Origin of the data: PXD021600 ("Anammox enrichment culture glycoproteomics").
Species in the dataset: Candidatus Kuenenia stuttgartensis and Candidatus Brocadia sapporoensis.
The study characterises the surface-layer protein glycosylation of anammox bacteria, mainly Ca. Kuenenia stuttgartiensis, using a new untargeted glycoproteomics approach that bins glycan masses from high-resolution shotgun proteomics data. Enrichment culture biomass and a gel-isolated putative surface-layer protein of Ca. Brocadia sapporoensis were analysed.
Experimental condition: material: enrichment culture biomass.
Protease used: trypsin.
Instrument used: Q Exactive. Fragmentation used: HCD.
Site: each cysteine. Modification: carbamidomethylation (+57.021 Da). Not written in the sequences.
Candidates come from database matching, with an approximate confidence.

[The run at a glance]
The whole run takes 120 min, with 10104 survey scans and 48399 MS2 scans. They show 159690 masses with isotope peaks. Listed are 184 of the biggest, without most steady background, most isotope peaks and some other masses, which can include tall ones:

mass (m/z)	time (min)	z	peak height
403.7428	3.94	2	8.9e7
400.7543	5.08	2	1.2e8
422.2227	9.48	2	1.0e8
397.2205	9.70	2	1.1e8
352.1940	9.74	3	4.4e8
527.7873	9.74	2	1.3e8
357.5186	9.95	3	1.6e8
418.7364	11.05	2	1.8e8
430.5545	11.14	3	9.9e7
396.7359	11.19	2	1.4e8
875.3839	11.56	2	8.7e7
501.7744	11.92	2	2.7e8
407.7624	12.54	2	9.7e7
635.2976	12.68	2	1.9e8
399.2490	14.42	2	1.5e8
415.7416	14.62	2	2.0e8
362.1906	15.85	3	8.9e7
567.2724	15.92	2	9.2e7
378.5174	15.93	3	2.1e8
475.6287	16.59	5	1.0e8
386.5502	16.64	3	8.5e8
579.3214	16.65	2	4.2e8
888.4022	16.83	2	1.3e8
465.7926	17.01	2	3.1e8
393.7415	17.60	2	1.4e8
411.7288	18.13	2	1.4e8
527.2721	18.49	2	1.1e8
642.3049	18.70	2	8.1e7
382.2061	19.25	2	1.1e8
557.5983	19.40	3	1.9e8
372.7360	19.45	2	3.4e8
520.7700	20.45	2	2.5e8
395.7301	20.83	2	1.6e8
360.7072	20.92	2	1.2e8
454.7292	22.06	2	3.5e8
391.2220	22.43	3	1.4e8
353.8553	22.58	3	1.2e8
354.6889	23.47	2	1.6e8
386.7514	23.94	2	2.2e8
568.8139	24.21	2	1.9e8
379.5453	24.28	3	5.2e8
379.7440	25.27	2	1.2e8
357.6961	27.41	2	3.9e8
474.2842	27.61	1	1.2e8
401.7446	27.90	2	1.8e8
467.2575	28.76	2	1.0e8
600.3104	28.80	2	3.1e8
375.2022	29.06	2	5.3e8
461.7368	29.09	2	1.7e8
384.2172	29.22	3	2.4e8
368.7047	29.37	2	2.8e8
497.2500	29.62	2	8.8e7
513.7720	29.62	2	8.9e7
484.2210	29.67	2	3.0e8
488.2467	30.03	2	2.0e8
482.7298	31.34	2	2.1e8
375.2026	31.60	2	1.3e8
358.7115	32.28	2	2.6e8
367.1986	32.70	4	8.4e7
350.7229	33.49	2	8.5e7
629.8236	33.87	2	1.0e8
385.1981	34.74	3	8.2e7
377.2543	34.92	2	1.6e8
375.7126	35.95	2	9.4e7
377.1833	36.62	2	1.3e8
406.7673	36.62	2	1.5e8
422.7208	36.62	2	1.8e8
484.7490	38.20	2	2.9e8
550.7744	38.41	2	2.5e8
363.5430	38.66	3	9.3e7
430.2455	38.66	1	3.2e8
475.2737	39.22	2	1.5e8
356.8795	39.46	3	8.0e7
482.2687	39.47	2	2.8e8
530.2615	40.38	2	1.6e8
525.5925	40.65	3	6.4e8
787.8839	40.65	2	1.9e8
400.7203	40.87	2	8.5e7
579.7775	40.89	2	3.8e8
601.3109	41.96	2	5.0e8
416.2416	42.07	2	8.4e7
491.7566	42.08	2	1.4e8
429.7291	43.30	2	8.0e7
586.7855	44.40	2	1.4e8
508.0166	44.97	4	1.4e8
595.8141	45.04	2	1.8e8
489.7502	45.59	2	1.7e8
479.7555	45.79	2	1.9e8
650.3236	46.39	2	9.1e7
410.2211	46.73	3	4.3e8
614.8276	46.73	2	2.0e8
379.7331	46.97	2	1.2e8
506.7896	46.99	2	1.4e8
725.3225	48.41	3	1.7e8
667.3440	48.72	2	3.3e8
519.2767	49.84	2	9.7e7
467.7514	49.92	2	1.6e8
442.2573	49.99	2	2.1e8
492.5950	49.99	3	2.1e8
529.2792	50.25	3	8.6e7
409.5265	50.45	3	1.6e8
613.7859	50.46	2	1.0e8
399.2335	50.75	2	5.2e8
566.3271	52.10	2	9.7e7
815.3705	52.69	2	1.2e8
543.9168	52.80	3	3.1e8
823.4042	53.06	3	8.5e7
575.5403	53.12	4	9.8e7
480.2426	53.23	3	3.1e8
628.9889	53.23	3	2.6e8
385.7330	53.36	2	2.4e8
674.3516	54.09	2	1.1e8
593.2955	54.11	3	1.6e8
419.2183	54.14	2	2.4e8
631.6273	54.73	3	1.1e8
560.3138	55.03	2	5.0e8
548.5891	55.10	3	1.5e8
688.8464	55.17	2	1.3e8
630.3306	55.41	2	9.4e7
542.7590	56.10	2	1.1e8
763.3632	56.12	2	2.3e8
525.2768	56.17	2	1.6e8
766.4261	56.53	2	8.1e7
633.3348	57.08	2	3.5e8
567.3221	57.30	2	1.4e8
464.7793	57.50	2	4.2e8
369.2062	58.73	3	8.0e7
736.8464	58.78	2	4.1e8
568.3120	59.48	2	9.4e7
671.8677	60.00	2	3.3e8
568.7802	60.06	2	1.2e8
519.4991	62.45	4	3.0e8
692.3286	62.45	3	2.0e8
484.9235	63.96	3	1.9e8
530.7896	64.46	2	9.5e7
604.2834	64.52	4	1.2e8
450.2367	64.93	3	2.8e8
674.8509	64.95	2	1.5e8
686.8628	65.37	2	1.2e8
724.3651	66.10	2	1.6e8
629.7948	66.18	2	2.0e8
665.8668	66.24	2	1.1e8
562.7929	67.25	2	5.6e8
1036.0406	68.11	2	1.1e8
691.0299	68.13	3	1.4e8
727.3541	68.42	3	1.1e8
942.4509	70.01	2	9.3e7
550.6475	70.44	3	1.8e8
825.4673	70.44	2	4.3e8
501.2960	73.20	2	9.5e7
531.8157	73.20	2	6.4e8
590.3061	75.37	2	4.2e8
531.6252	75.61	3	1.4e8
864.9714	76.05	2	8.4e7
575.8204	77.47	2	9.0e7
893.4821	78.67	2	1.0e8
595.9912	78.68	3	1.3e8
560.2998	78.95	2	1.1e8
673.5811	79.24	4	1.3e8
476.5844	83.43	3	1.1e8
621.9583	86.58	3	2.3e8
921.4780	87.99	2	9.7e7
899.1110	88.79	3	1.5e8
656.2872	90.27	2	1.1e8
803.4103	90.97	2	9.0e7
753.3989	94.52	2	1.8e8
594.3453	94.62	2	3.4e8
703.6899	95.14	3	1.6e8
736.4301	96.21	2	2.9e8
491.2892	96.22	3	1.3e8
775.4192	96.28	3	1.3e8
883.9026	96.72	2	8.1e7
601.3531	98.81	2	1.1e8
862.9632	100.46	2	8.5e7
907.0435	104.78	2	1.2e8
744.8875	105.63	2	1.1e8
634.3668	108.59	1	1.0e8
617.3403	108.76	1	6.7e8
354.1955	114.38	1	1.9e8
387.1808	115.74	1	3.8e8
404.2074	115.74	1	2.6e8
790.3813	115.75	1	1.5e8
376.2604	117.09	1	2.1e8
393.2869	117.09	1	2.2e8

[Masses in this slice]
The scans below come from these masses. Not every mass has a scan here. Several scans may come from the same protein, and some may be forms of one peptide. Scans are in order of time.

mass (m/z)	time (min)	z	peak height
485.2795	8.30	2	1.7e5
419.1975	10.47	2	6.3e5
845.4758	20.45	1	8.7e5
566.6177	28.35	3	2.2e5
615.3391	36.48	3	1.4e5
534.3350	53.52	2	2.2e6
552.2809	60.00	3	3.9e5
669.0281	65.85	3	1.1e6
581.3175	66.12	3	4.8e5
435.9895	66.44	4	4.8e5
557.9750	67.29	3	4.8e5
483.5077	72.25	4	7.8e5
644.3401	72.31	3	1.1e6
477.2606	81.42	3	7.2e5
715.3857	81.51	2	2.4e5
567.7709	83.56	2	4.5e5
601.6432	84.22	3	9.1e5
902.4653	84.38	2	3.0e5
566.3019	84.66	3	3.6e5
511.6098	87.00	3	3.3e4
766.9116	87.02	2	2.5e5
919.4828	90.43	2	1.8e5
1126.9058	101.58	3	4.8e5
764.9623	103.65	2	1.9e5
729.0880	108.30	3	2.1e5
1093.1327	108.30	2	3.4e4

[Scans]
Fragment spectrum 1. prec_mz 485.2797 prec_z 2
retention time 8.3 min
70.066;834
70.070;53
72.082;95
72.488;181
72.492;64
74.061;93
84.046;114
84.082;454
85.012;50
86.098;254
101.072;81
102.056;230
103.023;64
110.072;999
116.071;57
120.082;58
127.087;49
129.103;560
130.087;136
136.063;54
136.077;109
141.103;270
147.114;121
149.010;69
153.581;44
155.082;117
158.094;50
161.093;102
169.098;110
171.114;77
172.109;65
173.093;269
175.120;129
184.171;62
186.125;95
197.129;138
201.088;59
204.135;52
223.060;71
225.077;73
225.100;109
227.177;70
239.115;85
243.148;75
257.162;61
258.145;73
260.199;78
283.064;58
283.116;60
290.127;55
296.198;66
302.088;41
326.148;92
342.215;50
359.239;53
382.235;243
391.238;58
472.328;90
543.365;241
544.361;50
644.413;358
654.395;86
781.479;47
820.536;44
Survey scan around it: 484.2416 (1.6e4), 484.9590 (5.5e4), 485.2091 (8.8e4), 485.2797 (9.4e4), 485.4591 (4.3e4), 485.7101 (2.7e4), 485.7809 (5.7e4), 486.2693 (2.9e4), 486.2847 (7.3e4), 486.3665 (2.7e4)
Best hit: TSHTAIVAR(+14.02) (speculative, 25%); else another sequence or form (fair, 75%)
Annotation: 359.239 y3; 472.328 y4; 543.365 y5; 644.413 y6; 781.479 y7; 391.238 y7++; 326.148 b3; 172.109 y1-NH3; 243.148 y2-NH3; 342.215 y3-NH3; 382.235 y7-H2O++; 74.061 a1; 161.093 a2; 72.082 Imm-V; 86.098 Imm-L/I; 110.072 Imm-H

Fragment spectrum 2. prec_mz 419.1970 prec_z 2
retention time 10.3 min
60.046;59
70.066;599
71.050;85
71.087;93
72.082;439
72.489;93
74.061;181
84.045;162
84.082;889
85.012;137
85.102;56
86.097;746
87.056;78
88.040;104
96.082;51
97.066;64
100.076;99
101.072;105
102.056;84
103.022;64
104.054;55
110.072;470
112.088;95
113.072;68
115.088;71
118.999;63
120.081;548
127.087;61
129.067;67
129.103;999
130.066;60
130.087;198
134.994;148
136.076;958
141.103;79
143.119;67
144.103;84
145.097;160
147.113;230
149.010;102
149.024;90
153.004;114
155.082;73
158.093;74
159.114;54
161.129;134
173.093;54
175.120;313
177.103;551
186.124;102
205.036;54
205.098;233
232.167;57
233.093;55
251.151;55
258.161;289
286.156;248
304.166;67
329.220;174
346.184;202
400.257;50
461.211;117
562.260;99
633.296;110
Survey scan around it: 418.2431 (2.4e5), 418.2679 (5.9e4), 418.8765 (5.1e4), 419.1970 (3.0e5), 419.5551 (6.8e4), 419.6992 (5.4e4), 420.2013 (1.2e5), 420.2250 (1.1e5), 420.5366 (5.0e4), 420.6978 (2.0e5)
Best hit: GFATDGGGR (good, 90%)
Annotation: 175.120 y1; 346.184 y4; 461.211 y5; 562.260 y6; 633.296 y7; 205.098 b2; 158.093 y1-NH3; 177.103 a2; 74.061 Imm-T; 88.040 Imm-D; 112.088 Imm-R-NH3; 120.081 Imm-F

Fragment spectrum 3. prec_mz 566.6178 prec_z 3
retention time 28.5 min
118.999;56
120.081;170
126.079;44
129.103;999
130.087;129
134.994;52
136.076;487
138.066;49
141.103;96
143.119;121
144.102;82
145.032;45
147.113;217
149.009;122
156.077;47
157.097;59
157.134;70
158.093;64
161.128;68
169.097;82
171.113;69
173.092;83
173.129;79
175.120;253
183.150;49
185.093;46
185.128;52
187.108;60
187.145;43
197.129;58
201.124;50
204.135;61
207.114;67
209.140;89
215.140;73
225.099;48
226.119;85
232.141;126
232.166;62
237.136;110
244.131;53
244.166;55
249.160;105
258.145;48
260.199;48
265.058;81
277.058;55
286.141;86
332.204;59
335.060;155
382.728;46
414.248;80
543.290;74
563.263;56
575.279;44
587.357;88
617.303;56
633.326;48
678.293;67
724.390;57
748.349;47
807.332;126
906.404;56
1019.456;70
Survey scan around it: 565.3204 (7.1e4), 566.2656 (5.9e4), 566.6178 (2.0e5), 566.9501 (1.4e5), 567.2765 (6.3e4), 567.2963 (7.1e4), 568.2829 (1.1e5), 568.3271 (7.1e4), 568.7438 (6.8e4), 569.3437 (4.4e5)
Best hit: HVIKNEAVEDEVCR (good, 90%)
Annotation: 175.120 y1; 563.263 y4; 678.293 y5; 807.332 y6; 906.404 y7; 237.136 b2; 158.093 y1-NH3; 209.140 a2

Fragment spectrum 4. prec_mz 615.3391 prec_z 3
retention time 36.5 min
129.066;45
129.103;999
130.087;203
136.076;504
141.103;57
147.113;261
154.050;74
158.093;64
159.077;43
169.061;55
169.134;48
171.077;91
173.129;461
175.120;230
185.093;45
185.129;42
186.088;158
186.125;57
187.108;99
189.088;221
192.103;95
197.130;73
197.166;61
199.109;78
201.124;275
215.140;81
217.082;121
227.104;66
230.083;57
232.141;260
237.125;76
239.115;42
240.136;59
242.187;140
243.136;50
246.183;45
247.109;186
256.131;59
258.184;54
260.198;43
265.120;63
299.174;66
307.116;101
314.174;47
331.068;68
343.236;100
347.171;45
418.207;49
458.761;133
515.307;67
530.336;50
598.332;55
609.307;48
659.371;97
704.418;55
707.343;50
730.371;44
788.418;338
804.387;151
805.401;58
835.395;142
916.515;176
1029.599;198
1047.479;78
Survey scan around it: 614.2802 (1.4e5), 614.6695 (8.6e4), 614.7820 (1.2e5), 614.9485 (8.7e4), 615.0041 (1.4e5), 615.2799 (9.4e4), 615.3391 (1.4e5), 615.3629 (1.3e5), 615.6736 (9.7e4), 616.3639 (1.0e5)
Best hit: KLAIELKDQPSTTADGR as its M+1 isotope (good, 90%)
Annotation: 175.120 y1; 232.141 y2; 347.171 y3; 418.207 y4; 707.343 y7; 804.387 y8; 1047.479 y10; 242.187 b2; 158.093 y1-NH3

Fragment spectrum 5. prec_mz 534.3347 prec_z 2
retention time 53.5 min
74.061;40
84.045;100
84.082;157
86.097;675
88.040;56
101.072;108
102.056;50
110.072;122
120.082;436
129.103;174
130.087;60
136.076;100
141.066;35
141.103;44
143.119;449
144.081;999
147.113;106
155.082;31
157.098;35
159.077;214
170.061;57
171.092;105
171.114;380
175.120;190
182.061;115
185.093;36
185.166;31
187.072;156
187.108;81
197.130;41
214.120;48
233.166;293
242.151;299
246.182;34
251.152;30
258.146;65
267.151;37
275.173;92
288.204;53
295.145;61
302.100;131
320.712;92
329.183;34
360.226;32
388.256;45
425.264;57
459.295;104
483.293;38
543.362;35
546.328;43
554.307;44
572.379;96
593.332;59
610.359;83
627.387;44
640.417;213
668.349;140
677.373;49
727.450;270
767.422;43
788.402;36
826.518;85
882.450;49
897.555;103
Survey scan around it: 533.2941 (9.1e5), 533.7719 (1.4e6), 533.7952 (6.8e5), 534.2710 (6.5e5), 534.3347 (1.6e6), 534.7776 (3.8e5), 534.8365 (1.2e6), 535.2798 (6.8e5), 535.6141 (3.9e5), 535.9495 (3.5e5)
Best hit: GIAVSPGVVIR (firm, 99%)
Annotation: 175.120 y1; 288.204 y2; 543.362 y5; 640.417 y6; 320.712 y6++; 727.450 y7; 826.518 y8; 897.555 y9; 171.114 b2; 242.151 b3; 143.119 a2; 258.146 int. AVS; 86.097 Imm-L/I
Apparently also in the isolation window: FIQMSALGAK (2+, m/z 533.29): 147.113 y1; 275.173 y3; 388.256 y4; 459.295 y5; 546.328 y6

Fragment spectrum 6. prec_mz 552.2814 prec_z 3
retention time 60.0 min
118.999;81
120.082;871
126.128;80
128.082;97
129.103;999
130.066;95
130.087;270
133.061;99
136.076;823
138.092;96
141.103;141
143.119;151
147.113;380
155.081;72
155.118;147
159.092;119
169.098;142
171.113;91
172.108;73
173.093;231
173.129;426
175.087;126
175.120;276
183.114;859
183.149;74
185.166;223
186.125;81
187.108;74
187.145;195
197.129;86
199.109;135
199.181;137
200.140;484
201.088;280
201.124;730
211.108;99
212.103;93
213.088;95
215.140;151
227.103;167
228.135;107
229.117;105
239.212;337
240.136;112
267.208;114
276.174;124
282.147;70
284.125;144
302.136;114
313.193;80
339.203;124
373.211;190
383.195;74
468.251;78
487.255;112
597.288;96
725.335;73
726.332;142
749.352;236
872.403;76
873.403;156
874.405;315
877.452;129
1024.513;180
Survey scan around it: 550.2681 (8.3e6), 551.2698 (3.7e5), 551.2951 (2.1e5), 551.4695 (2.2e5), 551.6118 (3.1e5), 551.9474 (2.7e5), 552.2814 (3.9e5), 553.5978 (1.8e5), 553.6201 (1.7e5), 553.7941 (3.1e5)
Best hit: EVAETVFKFDNPEK as its M+2 isotope (firm, 99%)
Annotation: 147.113 y1; 373.211 y3; 187.108 y3++; 487.255 y4; 749.352 y6; 877.452 y7; 1024.513 y8; 229.117 b2; 129.103 y1-H2O; 130.087 y1-NH3; 130.066 y2-NH3++; 211.108 b2-H2O; 282.147 b3-H2O; 201.124 a2; 284.125 int. AET-H2O; 302.136 int. AET; 120.082 Imm-F

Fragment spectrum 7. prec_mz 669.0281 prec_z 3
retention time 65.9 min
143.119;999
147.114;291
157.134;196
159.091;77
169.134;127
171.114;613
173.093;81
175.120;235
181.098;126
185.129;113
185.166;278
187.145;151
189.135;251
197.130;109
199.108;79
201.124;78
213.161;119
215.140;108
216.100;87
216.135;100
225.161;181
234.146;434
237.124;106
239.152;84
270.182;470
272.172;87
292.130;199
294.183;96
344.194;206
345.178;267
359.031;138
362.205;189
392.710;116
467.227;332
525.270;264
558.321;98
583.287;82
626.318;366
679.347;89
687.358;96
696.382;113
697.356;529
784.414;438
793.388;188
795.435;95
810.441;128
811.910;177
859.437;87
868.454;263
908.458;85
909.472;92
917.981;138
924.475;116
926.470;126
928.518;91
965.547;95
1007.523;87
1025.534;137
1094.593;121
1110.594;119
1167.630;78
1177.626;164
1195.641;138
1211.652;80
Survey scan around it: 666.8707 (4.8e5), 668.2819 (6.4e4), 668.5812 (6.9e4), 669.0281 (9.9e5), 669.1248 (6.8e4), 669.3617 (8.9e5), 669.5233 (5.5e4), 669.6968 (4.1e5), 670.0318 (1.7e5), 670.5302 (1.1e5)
Best hit: GLVIVRPDDETLATYQSK (firm, 99%)
Annotation: 147.114 y1; 234.146 y2; 362.205 y3; 525.270 y4; 626.318 y5; 697.356 y6; 810.441 y7; 811.910 y14++; 868.454 y15++; 917.981 y16++; 171.114 b2; 270.182 b3; 965.547 b9; 1094.593 b10; 1195.641 b11; 216.135 y2-H2O; 344.194 y3-H2O; 345.178 y3-NH3; 173.093 y3-NH3++; 679.347 y6-H2O; 909.472 y16-NH3++; 1177.626 b11-H2O; 143.119 a2; 157.134 int. LA-CO; 185.129 int. LA; 185.166 int. LV-CO; 187.145 int. TL-CO; 197.130 int. TL-H2O; 213.161 int. LV; 215.140 int. TL; 216.100 int. QS; 292.130 int. YQ

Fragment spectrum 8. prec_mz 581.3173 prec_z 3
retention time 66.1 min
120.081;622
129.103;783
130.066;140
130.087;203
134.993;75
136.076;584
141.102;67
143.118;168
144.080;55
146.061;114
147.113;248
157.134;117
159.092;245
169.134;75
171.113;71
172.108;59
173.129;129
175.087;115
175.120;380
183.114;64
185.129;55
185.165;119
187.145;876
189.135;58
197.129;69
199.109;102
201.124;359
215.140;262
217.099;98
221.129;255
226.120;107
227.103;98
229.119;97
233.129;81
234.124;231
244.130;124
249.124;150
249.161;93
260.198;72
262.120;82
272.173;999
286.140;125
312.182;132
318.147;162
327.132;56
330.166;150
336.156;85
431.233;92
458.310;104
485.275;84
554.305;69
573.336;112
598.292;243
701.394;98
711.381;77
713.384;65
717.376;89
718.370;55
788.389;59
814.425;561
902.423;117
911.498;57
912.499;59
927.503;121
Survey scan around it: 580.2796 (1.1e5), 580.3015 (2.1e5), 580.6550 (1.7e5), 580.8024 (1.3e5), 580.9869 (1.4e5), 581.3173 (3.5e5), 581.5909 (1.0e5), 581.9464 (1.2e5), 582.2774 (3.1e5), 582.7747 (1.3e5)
Best hit: TLDLGADKLPYLEHR as its M+1 isotope (firm, 99%)
Annotation: 175.120 y1; 312.182 y2; 554.305 y4; 717.376 y5; 215.140 b2; 330.166 b3; 814.425 b8; 927.503 b9; 197.129 b2-H2O; 187.145 a2; 286.140 int. DLG; 136.076 Imm-Y

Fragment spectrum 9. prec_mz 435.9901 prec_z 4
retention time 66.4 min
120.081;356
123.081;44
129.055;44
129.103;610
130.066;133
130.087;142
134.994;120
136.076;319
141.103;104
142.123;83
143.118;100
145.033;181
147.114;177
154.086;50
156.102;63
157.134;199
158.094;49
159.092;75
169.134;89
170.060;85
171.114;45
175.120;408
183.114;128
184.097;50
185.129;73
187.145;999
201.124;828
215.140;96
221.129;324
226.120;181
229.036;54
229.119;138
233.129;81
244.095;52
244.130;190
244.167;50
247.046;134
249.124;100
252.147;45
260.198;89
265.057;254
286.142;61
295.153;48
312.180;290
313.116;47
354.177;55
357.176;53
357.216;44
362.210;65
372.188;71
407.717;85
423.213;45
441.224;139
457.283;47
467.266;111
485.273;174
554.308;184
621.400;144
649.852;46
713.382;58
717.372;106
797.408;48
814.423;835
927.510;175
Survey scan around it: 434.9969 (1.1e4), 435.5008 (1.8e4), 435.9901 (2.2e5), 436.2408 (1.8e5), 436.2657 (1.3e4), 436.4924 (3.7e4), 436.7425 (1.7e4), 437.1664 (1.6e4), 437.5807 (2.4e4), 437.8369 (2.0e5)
Best hit: TLDLGADKLPYLEHR (firm, 99%)
Annotation: 175.120 y1; 312.180 y2; 441.224 y3; 554.308 y4; 717.372 y5; 649.852 y11++; 215.140 b2; 407.717 b8++; 158.094 y1-NH3; 295.153 y2-NH3; 423.213 y3-H2O; 797.408 b8-NH3; 187.145 a2; 244.095 int. GAD; 286.142 int. DLG; 357.176 int. DLGA; 357.216 int. DKL; 372.188 int. GADK; 136.076 Imm-Y

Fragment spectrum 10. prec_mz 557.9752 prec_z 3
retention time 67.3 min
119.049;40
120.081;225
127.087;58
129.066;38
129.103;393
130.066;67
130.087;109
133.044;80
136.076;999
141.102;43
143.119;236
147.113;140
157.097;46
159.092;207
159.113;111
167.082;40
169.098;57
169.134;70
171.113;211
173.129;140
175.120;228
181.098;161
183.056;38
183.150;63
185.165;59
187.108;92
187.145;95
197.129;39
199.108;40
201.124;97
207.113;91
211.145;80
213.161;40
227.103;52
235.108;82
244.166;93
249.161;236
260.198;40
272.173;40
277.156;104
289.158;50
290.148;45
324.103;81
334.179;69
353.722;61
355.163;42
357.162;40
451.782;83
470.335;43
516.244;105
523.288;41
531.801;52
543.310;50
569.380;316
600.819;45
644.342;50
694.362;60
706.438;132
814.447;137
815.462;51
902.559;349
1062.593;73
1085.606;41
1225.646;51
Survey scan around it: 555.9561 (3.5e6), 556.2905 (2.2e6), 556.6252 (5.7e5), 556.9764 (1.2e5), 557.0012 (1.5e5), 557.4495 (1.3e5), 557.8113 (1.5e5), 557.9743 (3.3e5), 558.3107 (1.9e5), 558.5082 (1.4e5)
Best hit: VAYLYCPVHPAILR (firm, 99%)
Annotation: 175.120 y1; 569.380 y5; 706.438 y6; 353.722 y6++; 902.559 y8; 451.782 y8++; 1062.593 y9; 531.801 y9++; 1225.646 y10; 171.113 b2; 334.179 b3; 523.288 y9-NH3++; 143.119 a2; 141.102 int. PA-CO; 169.098 int. PA; 169.134 int. PV-CO; 197.129 int. PV; 207.113 int. AY-CO; 235.108 int. AY; 249.161 int. YL-CO; 277.156 int. YL; 324.103 int. YC; 357.162 int. CPV; 133.044 Imm-C(cam); 136.076 Imm-Y

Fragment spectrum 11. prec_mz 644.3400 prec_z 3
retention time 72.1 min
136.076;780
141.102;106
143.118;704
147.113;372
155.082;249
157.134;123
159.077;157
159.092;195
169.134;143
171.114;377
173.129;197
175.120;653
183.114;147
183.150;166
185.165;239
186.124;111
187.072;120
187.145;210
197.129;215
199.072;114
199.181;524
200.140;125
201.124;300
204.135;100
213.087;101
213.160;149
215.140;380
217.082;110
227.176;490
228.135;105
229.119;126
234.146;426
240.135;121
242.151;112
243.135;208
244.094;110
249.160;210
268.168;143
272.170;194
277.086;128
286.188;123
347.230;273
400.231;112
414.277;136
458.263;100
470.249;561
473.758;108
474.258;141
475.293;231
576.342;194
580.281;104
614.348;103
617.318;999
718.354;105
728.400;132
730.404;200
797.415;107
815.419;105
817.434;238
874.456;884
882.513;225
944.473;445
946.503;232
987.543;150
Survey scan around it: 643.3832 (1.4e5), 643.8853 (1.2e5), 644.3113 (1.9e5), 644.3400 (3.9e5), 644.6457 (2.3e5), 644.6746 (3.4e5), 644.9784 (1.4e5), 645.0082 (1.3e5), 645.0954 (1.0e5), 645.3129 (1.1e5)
Best hit: KVSENLGSEIGSIFGTHR (firm, 99%)
Annotation: 175.120 y1; 470.249 y4; 617.318 y5; 730.404 y6; 817.434 y7; 874.456 y8; 987.543 y9; 728.400 b7; 944.473 b9; 797.415 b8-H2O

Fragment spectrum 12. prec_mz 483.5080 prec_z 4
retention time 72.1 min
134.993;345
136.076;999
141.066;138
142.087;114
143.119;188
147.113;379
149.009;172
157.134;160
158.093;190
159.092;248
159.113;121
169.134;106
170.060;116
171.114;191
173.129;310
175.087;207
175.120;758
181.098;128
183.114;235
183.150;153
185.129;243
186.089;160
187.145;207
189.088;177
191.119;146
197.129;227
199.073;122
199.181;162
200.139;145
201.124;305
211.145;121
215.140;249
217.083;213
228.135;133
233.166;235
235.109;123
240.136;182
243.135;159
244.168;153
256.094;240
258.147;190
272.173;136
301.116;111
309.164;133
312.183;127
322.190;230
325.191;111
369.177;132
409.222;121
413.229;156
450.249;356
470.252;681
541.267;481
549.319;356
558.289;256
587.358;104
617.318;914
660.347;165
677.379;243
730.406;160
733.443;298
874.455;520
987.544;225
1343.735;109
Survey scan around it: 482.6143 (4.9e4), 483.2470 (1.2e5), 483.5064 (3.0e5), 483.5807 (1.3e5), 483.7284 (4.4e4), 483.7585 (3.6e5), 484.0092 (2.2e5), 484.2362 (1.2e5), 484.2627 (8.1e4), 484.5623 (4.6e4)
The same neutral mass as scan 11, at another charge and at about the same time. Recurring here: scan 11's y1, y4, y5, y6, y8 and y9.
Best hit: KVSENLGSEIGSIFGTHR (firm, 99%)
Annotation: 175.120 y1; 312.183 y2; 413.229 y3; 470.252 y4; 617.318 y5; 309.164 y5++; 730.406 y6; 409.222 y7++; 874.455 y8; 987.544 y9; 558.289 b5; 158.093 y1-NH3; 211.145 b2-NH3; 541.267 b5-NH3; 240.136 int. LGS-H2O; 258.147 int. LGS

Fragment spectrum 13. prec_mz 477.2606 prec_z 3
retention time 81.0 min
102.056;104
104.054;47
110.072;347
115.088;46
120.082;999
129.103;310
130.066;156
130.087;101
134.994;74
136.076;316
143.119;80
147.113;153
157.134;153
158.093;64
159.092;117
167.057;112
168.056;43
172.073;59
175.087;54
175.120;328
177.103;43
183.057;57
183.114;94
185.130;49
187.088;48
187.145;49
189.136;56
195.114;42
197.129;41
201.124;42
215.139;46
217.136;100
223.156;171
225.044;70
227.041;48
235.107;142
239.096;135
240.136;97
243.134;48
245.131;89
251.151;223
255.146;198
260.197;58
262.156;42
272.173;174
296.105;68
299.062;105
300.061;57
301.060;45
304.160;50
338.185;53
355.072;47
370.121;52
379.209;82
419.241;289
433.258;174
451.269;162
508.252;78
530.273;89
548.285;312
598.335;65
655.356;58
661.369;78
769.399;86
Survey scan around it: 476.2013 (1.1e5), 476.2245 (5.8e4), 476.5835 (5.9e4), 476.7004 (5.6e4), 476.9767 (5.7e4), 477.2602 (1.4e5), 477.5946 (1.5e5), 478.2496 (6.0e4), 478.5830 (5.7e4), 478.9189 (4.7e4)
Best hit: HISIFGNIEFPR (firm, 99%)
Annotation: 175.120 y1; 272.173 y2; 419.241 y3; 548.285 y4; 661.369 y5; 251.151 b2; 338.185 b3; 451.269 b4; 598.335 b5; 655.356 b6; 769.399 b7; 158.093 y1-NH3; 255.146 y2-NH3; 530.273 y4-H2O; 379.209 y6-H2O++; 433.258 b4-H2O; 223.156 a2; 172.073 int. GN; 183.114 int. IS-H2O; 201.124 int. IS; 215.139 int. IE-CO; 217.136 int. FP-CO; 243.134 int. IE; 245.131 int. FP; 102.056 Imm-E; 110.072 Imm-H; 120.082 Imm-F

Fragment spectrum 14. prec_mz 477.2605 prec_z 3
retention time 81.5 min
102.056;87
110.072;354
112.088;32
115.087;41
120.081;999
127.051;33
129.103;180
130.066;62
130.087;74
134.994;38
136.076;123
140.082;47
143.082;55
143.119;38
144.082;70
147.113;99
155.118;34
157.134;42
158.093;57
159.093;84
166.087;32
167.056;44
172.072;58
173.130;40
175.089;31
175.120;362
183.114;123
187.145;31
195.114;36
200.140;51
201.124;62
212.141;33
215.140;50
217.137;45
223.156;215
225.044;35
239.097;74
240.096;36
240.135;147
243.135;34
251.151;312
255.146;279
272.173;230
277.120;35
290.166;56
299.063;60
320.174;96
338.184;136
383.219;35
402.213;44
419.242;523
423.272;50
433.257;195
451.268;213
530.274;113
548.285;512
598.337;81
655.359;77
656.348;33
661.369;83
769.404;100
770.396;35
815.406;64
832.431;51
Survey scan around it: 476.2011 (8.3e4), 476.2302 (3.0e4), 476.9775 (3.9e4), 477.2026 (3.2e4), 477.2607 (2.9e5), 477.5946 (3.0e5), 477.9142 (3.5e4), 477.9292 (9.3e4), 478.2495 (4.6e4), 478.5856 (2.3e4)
Same precursor as scan 13 and at about the same time. The peaks in common include scan 13's b5, b6, b7, y1, y2, y3, y4 and y5.
Best hit: HISIFGNIEFPR (firm, 99%)
Annotation: 175.120 y1; 272.173 y2; 419.242 y3; 548.285 y4; 661.369 y5; 832.431 y7; 251.151 b2; 338.184 b3; 451.268 b4; 598.337 b5; 655.359 b6; 769.404 b7; 158.093 y1-NH3; 255.146 y2-NH3; 402.213 y3-NH3; 530.274 y4-H2O; 815.406 y7-NH3; 320.174 b3-H2O; 433.257 b4-H2O; 223.156 a2; 423.272 a4; 172.072 int. GN; 173.130 int. IS-CO; 183.114 int. IS-H2O; 201.124 int. IS; 215.140 int. IE-CO; 243.135 int. IE; 277.120 int. EF; 102.056 Imm-E; 110.072 Imm-H; 112.088 Imm-R-NH3; 120.081 Imm-F

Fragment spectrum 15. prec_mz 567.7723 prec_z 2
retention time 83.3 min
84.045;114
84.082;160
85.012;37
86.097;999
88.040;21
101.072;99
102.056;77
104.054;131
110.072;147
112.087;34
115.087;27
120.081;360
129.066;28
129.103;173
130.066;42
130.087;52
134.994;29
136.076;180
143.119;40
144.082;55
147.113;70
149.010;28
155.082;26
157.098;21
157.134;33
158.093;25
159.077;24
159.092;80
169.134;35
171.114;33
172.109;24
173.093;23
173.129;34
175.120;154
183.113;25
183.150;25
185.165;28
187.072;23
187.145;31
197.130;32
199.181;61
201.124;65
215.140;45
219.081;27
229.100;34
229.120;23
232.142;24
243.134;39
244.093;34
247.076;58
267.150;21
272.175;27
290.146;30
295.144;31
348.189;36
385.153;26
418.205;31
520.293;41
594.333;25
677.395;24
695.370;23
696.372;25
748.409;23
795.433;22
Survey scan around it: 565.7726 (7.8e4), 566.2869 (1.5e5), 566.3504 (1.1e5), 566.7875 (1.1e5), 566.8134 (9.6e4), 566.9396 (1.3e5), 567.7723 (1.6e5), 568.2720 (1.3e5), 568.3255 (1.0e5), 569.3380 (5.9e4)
Best hit: MDFFFVNSK (good, 95%)
Annotation: 147.113 y1; 348.189 y3; 594.333 y5; 247.076 b2; 129.103 y1-H2O; 130.087 y1-NH3; 219.081 a2; 84.082 Imm-K-NH3; 88.040 Imm-D; 104.054 Imm-M; 120.081 Imm-F

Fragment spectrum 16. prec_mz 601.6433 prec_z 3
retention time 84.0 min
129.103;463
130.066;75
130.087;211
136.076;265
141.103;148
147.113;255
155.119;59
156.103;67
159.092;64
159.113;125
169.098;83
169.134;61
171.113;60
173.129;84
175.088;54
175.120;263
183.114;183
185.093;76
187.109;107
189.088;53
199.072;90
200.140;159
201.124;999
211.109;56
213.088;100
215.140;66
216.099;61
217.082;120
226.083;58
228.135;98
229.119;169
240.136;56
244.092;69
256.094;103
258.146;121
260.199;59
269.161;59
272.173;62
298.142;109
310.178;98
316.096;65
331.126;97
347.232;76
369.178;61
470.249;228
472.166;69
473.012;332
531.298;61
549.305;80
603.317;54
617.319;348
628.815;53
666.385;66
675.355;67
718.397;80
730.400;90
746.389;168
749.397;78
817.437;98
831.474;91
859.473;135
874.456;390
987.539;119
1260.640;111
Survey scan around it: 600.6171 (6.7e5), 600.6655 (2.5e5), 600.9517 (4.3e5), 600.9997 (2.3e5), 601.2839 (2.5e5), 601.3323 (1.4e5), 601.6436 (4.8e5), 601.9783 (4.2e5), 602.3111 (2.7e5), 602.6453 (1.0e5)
Relative to scan 11, the neutral mass is about 128.09 Da lighter. The peaks in common include scan 11's y1, y4, y5, y6, y7, y8 and y9.
Best hit: VSENLGSEIGSIFGTHR (firm, 99%)
Annotation: 175.120 y1; 470.249 y4; 617.319 y5; 730.400 y6; 817.437 y7; 874.456 y8; 987.539 y9; 1260.640 y12; 187.109 b2; 169.098 b2-H2O; 298.142 b3-H2O; 159.113 a2; 240.136 int. LGS-H2O; 258.146 int. LGS; 331.126 int. SEN

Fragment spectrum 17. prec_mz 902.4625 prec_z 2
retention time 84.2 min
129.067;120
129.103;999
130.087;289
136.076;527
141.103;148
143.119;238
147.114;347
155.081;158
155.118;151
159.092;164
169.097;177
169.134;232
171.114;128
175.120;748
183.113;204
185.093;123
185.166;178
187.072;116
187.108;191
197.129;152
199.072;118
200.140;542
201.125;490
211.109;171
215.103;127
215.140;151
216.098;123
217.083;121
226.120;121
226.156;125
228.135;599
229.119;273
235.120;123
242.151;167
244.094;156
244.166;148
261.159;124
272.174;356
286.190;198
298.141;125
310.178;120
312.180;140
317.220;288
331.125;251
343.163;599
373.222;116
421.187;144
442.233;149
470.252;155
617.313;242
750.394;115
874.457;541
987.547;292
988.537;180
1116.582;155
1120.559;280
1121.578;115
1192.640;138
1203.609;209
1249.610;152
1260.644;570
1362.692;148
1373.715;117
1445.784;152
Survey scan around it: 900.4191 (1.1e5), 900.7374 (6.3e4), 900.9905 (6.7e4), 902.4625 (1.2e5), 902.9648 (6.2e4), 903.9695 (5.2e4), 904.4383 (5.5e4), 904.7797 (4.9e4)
Best hit: VSENLGSEIGSIFGTHR as its M+1 isotope (firm, 99%)
Annotation: 175.120 y1; 312.180 y2; 470.252 y4; 617.313 y5; 874.457 y8; 987.547 y9; 1116.582 y10; 1203.609 y11; 1260.644 y12; 1373.715 y13; 187.108 b2; 169.097 b2-H2O; 298.141 b3-H2O; 331.125 int. SEN

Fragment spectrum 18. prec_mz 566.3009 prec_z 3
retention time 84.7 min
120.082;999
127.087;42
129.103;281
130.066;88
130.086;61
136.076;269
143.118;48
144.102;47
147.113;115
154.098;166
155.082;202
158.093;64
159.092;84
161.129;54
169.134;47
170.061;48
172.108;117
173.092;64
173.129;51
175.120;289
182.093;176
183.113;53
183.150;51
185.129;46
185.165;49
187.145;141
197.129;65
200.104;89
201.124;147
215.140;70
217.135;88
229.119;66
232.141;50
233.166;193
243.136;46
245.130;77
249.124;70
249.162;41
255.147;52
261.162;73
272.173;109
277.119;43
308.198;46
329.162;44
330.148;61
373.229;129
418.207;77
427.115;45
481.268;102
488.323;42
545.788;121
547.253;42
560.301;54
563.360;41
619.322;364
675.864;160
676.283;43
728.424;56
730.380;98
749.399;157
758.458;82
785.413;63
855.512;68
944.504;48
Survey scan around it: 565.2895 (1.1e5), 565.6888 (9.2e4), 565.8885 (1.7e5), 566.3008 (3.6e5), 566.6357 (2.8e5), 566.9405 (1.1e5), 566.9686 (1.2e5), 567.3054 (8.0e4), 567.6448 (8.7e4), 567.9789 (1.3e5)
Best hit: QAFLFESEGFRIPR (firm, 99%)
Annotation: 175.120 y1; 272.173 y2; 373.229 y6++; 481.268 y8++; 545.788 y9++; 619.322 y10++; 675.864 y11++; 749.399 y12++; 200.104 b2; 158.093 y1-NH3; 255.147 y2-NH3; 728.424 y6-NH3; 944.504 y8-NH3; 182.093 b2-H2O; 329.162 b3-H2O; 330.148 b3-NH3; 172.108 a2; 560.301 parent-H2O+++; 233.166 int. FL-CO; 249.124 int. FE-CO; 261.162 int. FL; 277.119 int. FE; 120.082 Imm-F

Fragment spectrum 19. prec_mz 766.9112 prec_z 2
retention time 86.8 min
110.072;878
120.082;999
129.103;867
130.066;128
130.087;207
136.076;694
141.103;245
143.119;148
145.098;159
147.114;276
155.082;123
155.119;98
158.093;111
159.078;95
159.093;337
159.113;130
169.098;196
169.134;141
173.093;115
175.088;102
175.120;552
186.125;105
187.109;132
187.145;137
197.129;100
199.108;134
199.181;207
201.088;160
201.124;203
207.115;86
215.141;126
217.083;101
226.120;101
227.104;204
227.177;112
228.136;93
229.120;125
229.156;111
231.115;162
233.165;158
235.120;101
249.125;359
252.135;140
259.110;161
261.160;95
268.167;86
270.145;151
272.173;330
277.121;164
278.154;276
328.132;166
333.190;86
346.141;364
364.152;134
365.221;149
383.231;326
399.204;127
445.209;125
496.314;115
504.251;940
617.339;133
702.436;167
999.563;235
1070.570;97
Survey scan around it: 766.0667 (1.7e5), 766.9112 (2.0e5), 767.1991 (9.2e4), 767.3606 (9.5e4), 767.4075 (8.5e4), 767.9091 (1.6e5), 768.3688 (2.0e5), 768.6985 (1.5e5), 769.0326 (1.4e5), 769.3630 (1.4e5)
Best hit: EFSVAPATIIPEMK (firm, 99%)
Annotation: 147.114 y1; 278.154 y2; 504.251 y4; 617.339 y5; 999.563 y9; 277.121 b2; 364.152 b3; 129.103 y1-H2O; 130.087 y1-NH3; 259.110 b2-H2O; 346.141 b3-H2O; 445.209 b4-H2O; 249.125 a2; 252.135 int. PAT-H2O; 268.167 int. VAP; 270.145 int. PAT; 383.231 int. PATI; 496.314 int. PATII; 120.082 Imm-F

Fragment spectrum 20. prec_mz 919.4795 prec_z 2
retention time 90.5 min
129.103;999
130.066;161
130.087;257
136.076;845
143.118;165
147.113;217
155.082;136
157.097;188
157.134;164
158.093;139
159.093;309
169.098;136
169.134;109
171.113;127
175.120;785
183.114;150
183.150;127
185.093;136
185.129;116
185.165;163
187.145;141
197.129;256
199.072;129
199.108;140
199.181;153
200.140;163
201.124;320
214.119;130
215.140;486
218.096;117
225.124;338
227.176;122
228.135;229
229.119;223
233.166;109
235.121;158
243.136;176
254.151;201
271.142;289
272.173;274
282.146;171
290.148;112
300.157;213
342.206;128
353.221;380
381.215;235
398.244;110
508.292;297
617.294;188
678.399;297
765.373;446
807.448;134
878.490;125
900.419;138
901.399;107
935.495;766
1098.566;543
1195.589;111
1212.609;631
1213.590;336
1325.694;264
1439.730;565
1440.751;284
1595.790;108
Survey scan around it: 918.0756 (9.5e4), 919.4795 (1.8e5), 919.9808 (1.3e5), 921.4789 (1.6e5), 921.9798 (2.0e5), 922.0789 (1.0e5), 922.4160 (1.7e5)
Best hit: EIGVNLNYGAEGIGLYR (firm, 99%)
Annotation: 175.120 y1; 508.292 y4; 678.399 y6; 807.448 y7; 935.495 y9; 1098.566 y10; 1212.609 y11; 1325.694 y12; 1439.730 y13; 243.136 b2; 300.157 b3; 158.093 y1-NH3; 1195.589 y11-NH3; 225.124 b2-H2O; 282.146 b3-H2O; 381.215 b4-H2O; 215.140 a2; 129.103 int. GV-CO; 143.118 int. IG-CO; 157.097 int. GV; 171.113 int. IG; 200.140 int. NL-CO; 214.119 int. VN; 228.135 int. NL; 271.142 int. GVN; 136.076 Imm-Y

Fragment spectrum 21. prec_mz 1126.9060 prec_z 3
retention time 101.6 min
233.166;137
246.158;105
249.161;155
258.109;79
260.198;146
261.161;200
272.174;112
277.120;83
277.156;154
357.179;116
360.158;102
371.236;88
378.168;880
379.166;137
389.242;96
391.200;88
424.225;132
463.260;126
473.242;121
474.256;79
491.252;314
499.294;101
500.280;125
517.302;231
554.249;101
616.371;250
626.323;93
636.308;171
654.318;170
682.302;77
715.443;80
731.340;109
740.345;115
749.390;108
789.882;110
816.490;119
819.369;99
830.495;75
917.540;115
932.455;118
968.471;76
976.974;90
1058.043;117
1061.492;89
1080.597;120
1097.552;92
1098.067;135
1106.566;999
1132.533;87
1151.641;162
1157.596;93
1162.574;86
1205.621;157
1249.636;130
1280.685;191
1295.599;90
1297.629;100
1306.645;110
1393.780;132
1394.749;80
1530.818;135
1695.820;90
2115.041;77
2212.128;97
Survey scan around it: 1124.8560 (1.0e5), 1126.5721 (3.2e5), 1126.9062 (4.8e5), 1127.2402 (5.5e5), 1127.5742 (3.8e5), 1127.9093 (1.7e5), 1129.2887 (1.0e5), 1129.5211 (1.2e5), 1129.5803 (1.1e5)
Best hit: TEFLYLNSPTPPTEEQHLEAYTTVVQELK as its M+1 isotope (good, 95%)
Annotation: 260.198 y2; 389.242 y3; 517.302 y4; 616.371 y5; 715.443 y6; 816.490 y7; 917.540 y8; 1080.597 y9; 1151.641 y10; 1280.685 y11; 1393.780 y12; 1530.818 y13; 1058.043 y18++; 2212.128 y19; 1106.566 y19++; 1205.621 y21++; 378.168 b3; 491.252 b4; 654.318 b5; 968.471 b8; 371.236 y3-H2O; 499.294 y4-H2O; 500.280 y4-NH3; 1097.552 y19-H2O++; 1098.067 y19-NH3++; 1297.629 y23-NH3++; 360.158 b3-H2O; 473.242 b4-H2O; 636.308 b5-H2O; 749.390 b6-H2O; 463.260 a4; 626.323 a5; 233.166 int. FL-CO; 249.161 int. LY-CO; 258.109 int. EQ; 261.161 int. FL; 277.120 int. EF; 277.156 int. LY; 357.179 int. VQE; 391.200 int. YLN; 424.225 int. FLY; 554.249 int. PPTEE

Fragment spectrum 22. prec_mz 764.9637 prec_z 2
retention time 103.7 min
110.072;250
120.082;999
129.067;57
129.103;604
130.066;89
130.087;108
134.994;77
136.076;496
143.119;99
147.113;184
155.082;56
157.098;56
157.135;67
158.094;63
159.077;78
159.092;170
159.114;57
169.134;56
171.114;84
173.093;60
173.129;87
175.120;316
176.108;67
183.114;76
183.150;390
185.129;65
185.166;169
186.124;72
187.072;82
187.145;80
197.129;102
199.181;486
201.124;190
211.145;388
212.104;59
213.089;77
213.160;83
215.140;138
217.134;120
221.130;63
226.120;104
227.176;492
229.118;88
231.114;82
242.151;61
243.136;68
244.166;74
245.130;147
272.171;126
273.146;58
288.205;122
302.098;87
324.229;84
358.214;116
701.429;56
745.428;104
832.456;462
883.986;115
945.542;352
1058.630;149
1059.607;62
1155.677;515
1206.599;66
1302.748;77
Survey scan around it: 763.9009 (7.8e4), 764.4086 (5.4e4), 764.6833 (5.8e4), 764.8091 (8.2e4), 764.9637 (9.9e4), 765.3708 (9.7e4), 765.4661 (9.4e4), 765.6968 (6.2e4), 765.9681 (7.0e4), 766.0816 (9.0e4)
Best hit: ILFPLISSIQELR (firm, 99%)
Annotation: 175.120 y1; 288.205 y2; 745.428 y6; 832.456 y7; 945.542 y8; 1058.630 y9; 1155.677 y10; 1302.748 y11; 227.176 b2; 158.094 y1-NH3; 199.181 a2; 324.229 int. PLI; 358.214 int. LFP; 120.082 Imm-F

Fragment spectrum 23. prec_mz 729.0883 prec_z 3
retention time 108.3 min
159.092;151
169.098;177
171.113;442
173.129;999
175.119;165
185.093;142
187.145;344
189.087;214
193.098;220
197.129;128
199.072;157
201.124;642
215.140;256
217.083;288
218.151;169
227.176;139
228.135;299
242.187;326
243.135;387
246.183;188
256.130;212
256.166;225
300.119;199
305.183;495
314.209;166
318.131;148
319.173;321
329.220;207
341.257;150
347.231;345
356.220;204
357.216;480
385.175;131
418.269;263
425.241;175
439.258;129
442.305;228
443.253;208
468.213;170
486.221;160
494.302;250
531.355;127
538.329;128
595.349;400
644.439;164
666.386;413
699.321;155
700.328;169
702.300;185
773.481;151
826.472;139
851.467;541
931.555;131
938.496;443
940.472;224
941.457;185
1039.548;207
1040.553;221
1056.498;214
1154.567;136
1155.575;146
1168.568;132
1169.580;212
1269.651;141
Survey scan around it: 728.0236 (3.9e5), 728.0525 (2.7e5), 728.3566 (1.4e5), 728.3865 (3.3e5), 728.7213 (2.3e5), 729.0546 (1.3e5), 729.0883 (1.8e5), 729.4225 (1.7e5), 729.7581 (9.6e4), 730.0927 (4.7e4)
Best hit: SIIELLTLGAENGTELLISAK (firm, 99%)
Annotation: 218.151 y2; 305.183 y3; 418.269 y4; 531.355 y5; 644.439 y6; 773.481 y7; 931.555 y9; 201.124 b2; 314.209 b3; 443.253 b4; 425.241 b4-H2O; 538.329 b5-H2O; 173.129 a2; 356.220 int. IIE

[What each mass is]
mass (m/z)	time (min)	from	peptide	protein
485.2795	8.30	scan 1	TSHTAIVAR(+14.02) (only a guess)	ptsI, if the peptide is right
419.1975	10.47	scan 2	GFATDGGGR	ptsI
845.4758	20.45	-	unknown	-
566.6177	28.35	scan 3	HVIKNEAVEDEVCR	ptsI
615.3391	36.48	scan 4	KLAIELKDQPSTTADGR as its M+1 isotope	ptsI
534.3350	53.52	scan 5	GIAVSPGVVIR	ptsI
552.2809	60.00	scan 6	EVAETVFKFDNPEK as its M+2 isotope	ptsI
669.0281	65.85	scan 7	GLVIVRPDDETLATYQSK	ptsI
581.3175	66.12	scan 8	TLDLGADKLPYLEHR as its M+1 isotope	ptsI
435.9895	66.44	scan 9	TLDLGADKLPYLEHR	ptsI
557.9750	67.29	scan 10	VAYLYCPVHPAILR	ptsI
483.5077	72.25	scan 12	KVSENLGSEIGSIFGTHR	ptsI
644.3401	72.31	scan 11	KVSENLGSEIGSIFGTHR	ptsI
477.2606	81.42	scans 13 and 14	HISIFGNIEFPR	ptsI
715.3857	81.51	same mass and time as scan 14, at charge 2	HISIFGNIEFPR	ptsI
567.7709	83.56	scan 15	MDFFFVNSK	ptsI
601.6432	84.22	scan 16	VSENLGSEIGSIFGTHR	ptsI
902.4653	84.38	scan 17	VSENLGSEIGSIFGTHR as its M+1 isotope	ptsI
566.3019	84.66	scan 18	QAFLFESEGFRIPR	ptsI
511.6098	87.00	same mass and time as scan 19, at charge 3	EFSVAPATIIPEMK	ptsI
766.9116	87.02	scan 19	EFSVAPATIIPEMK	ptsI
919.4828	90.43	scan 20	EIGVNLNYGAEGIGLYR	ptsI
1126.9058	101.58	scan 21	TEFLYLNSPTPPTEEQHLEAYTTVVQELK as its M+1 isotope	ptsI
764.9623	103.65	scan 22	ILFPLISSIQELR	ptsI
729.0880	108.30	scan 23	SIIELLTLGAENGTELLISAK	ptsI
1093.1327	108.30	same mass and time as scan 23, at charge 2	SIIELLTLGAENGTELLISAK	ptsI

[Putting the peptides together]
- Scans 2, 3, 4, 5, 6, 7, 8, 9, 10, 11, 12, 13, 14, 15, 16, 17, 18, 19, 20, 21, 22 and 23: 18 peptides of Phosphoenolpyruvate-protein phosphotransferase (ptsI, Q1PXY6, Kuenenia stuttgartiensis). These scans cover residues 1-9, 55-75, 104-142, 160-177, 278-286, 325-342, 352-426, 434-448, 488-500, 570-583, 622-635 and 648-661 of its 678 residues. Scan 1 may belong here too.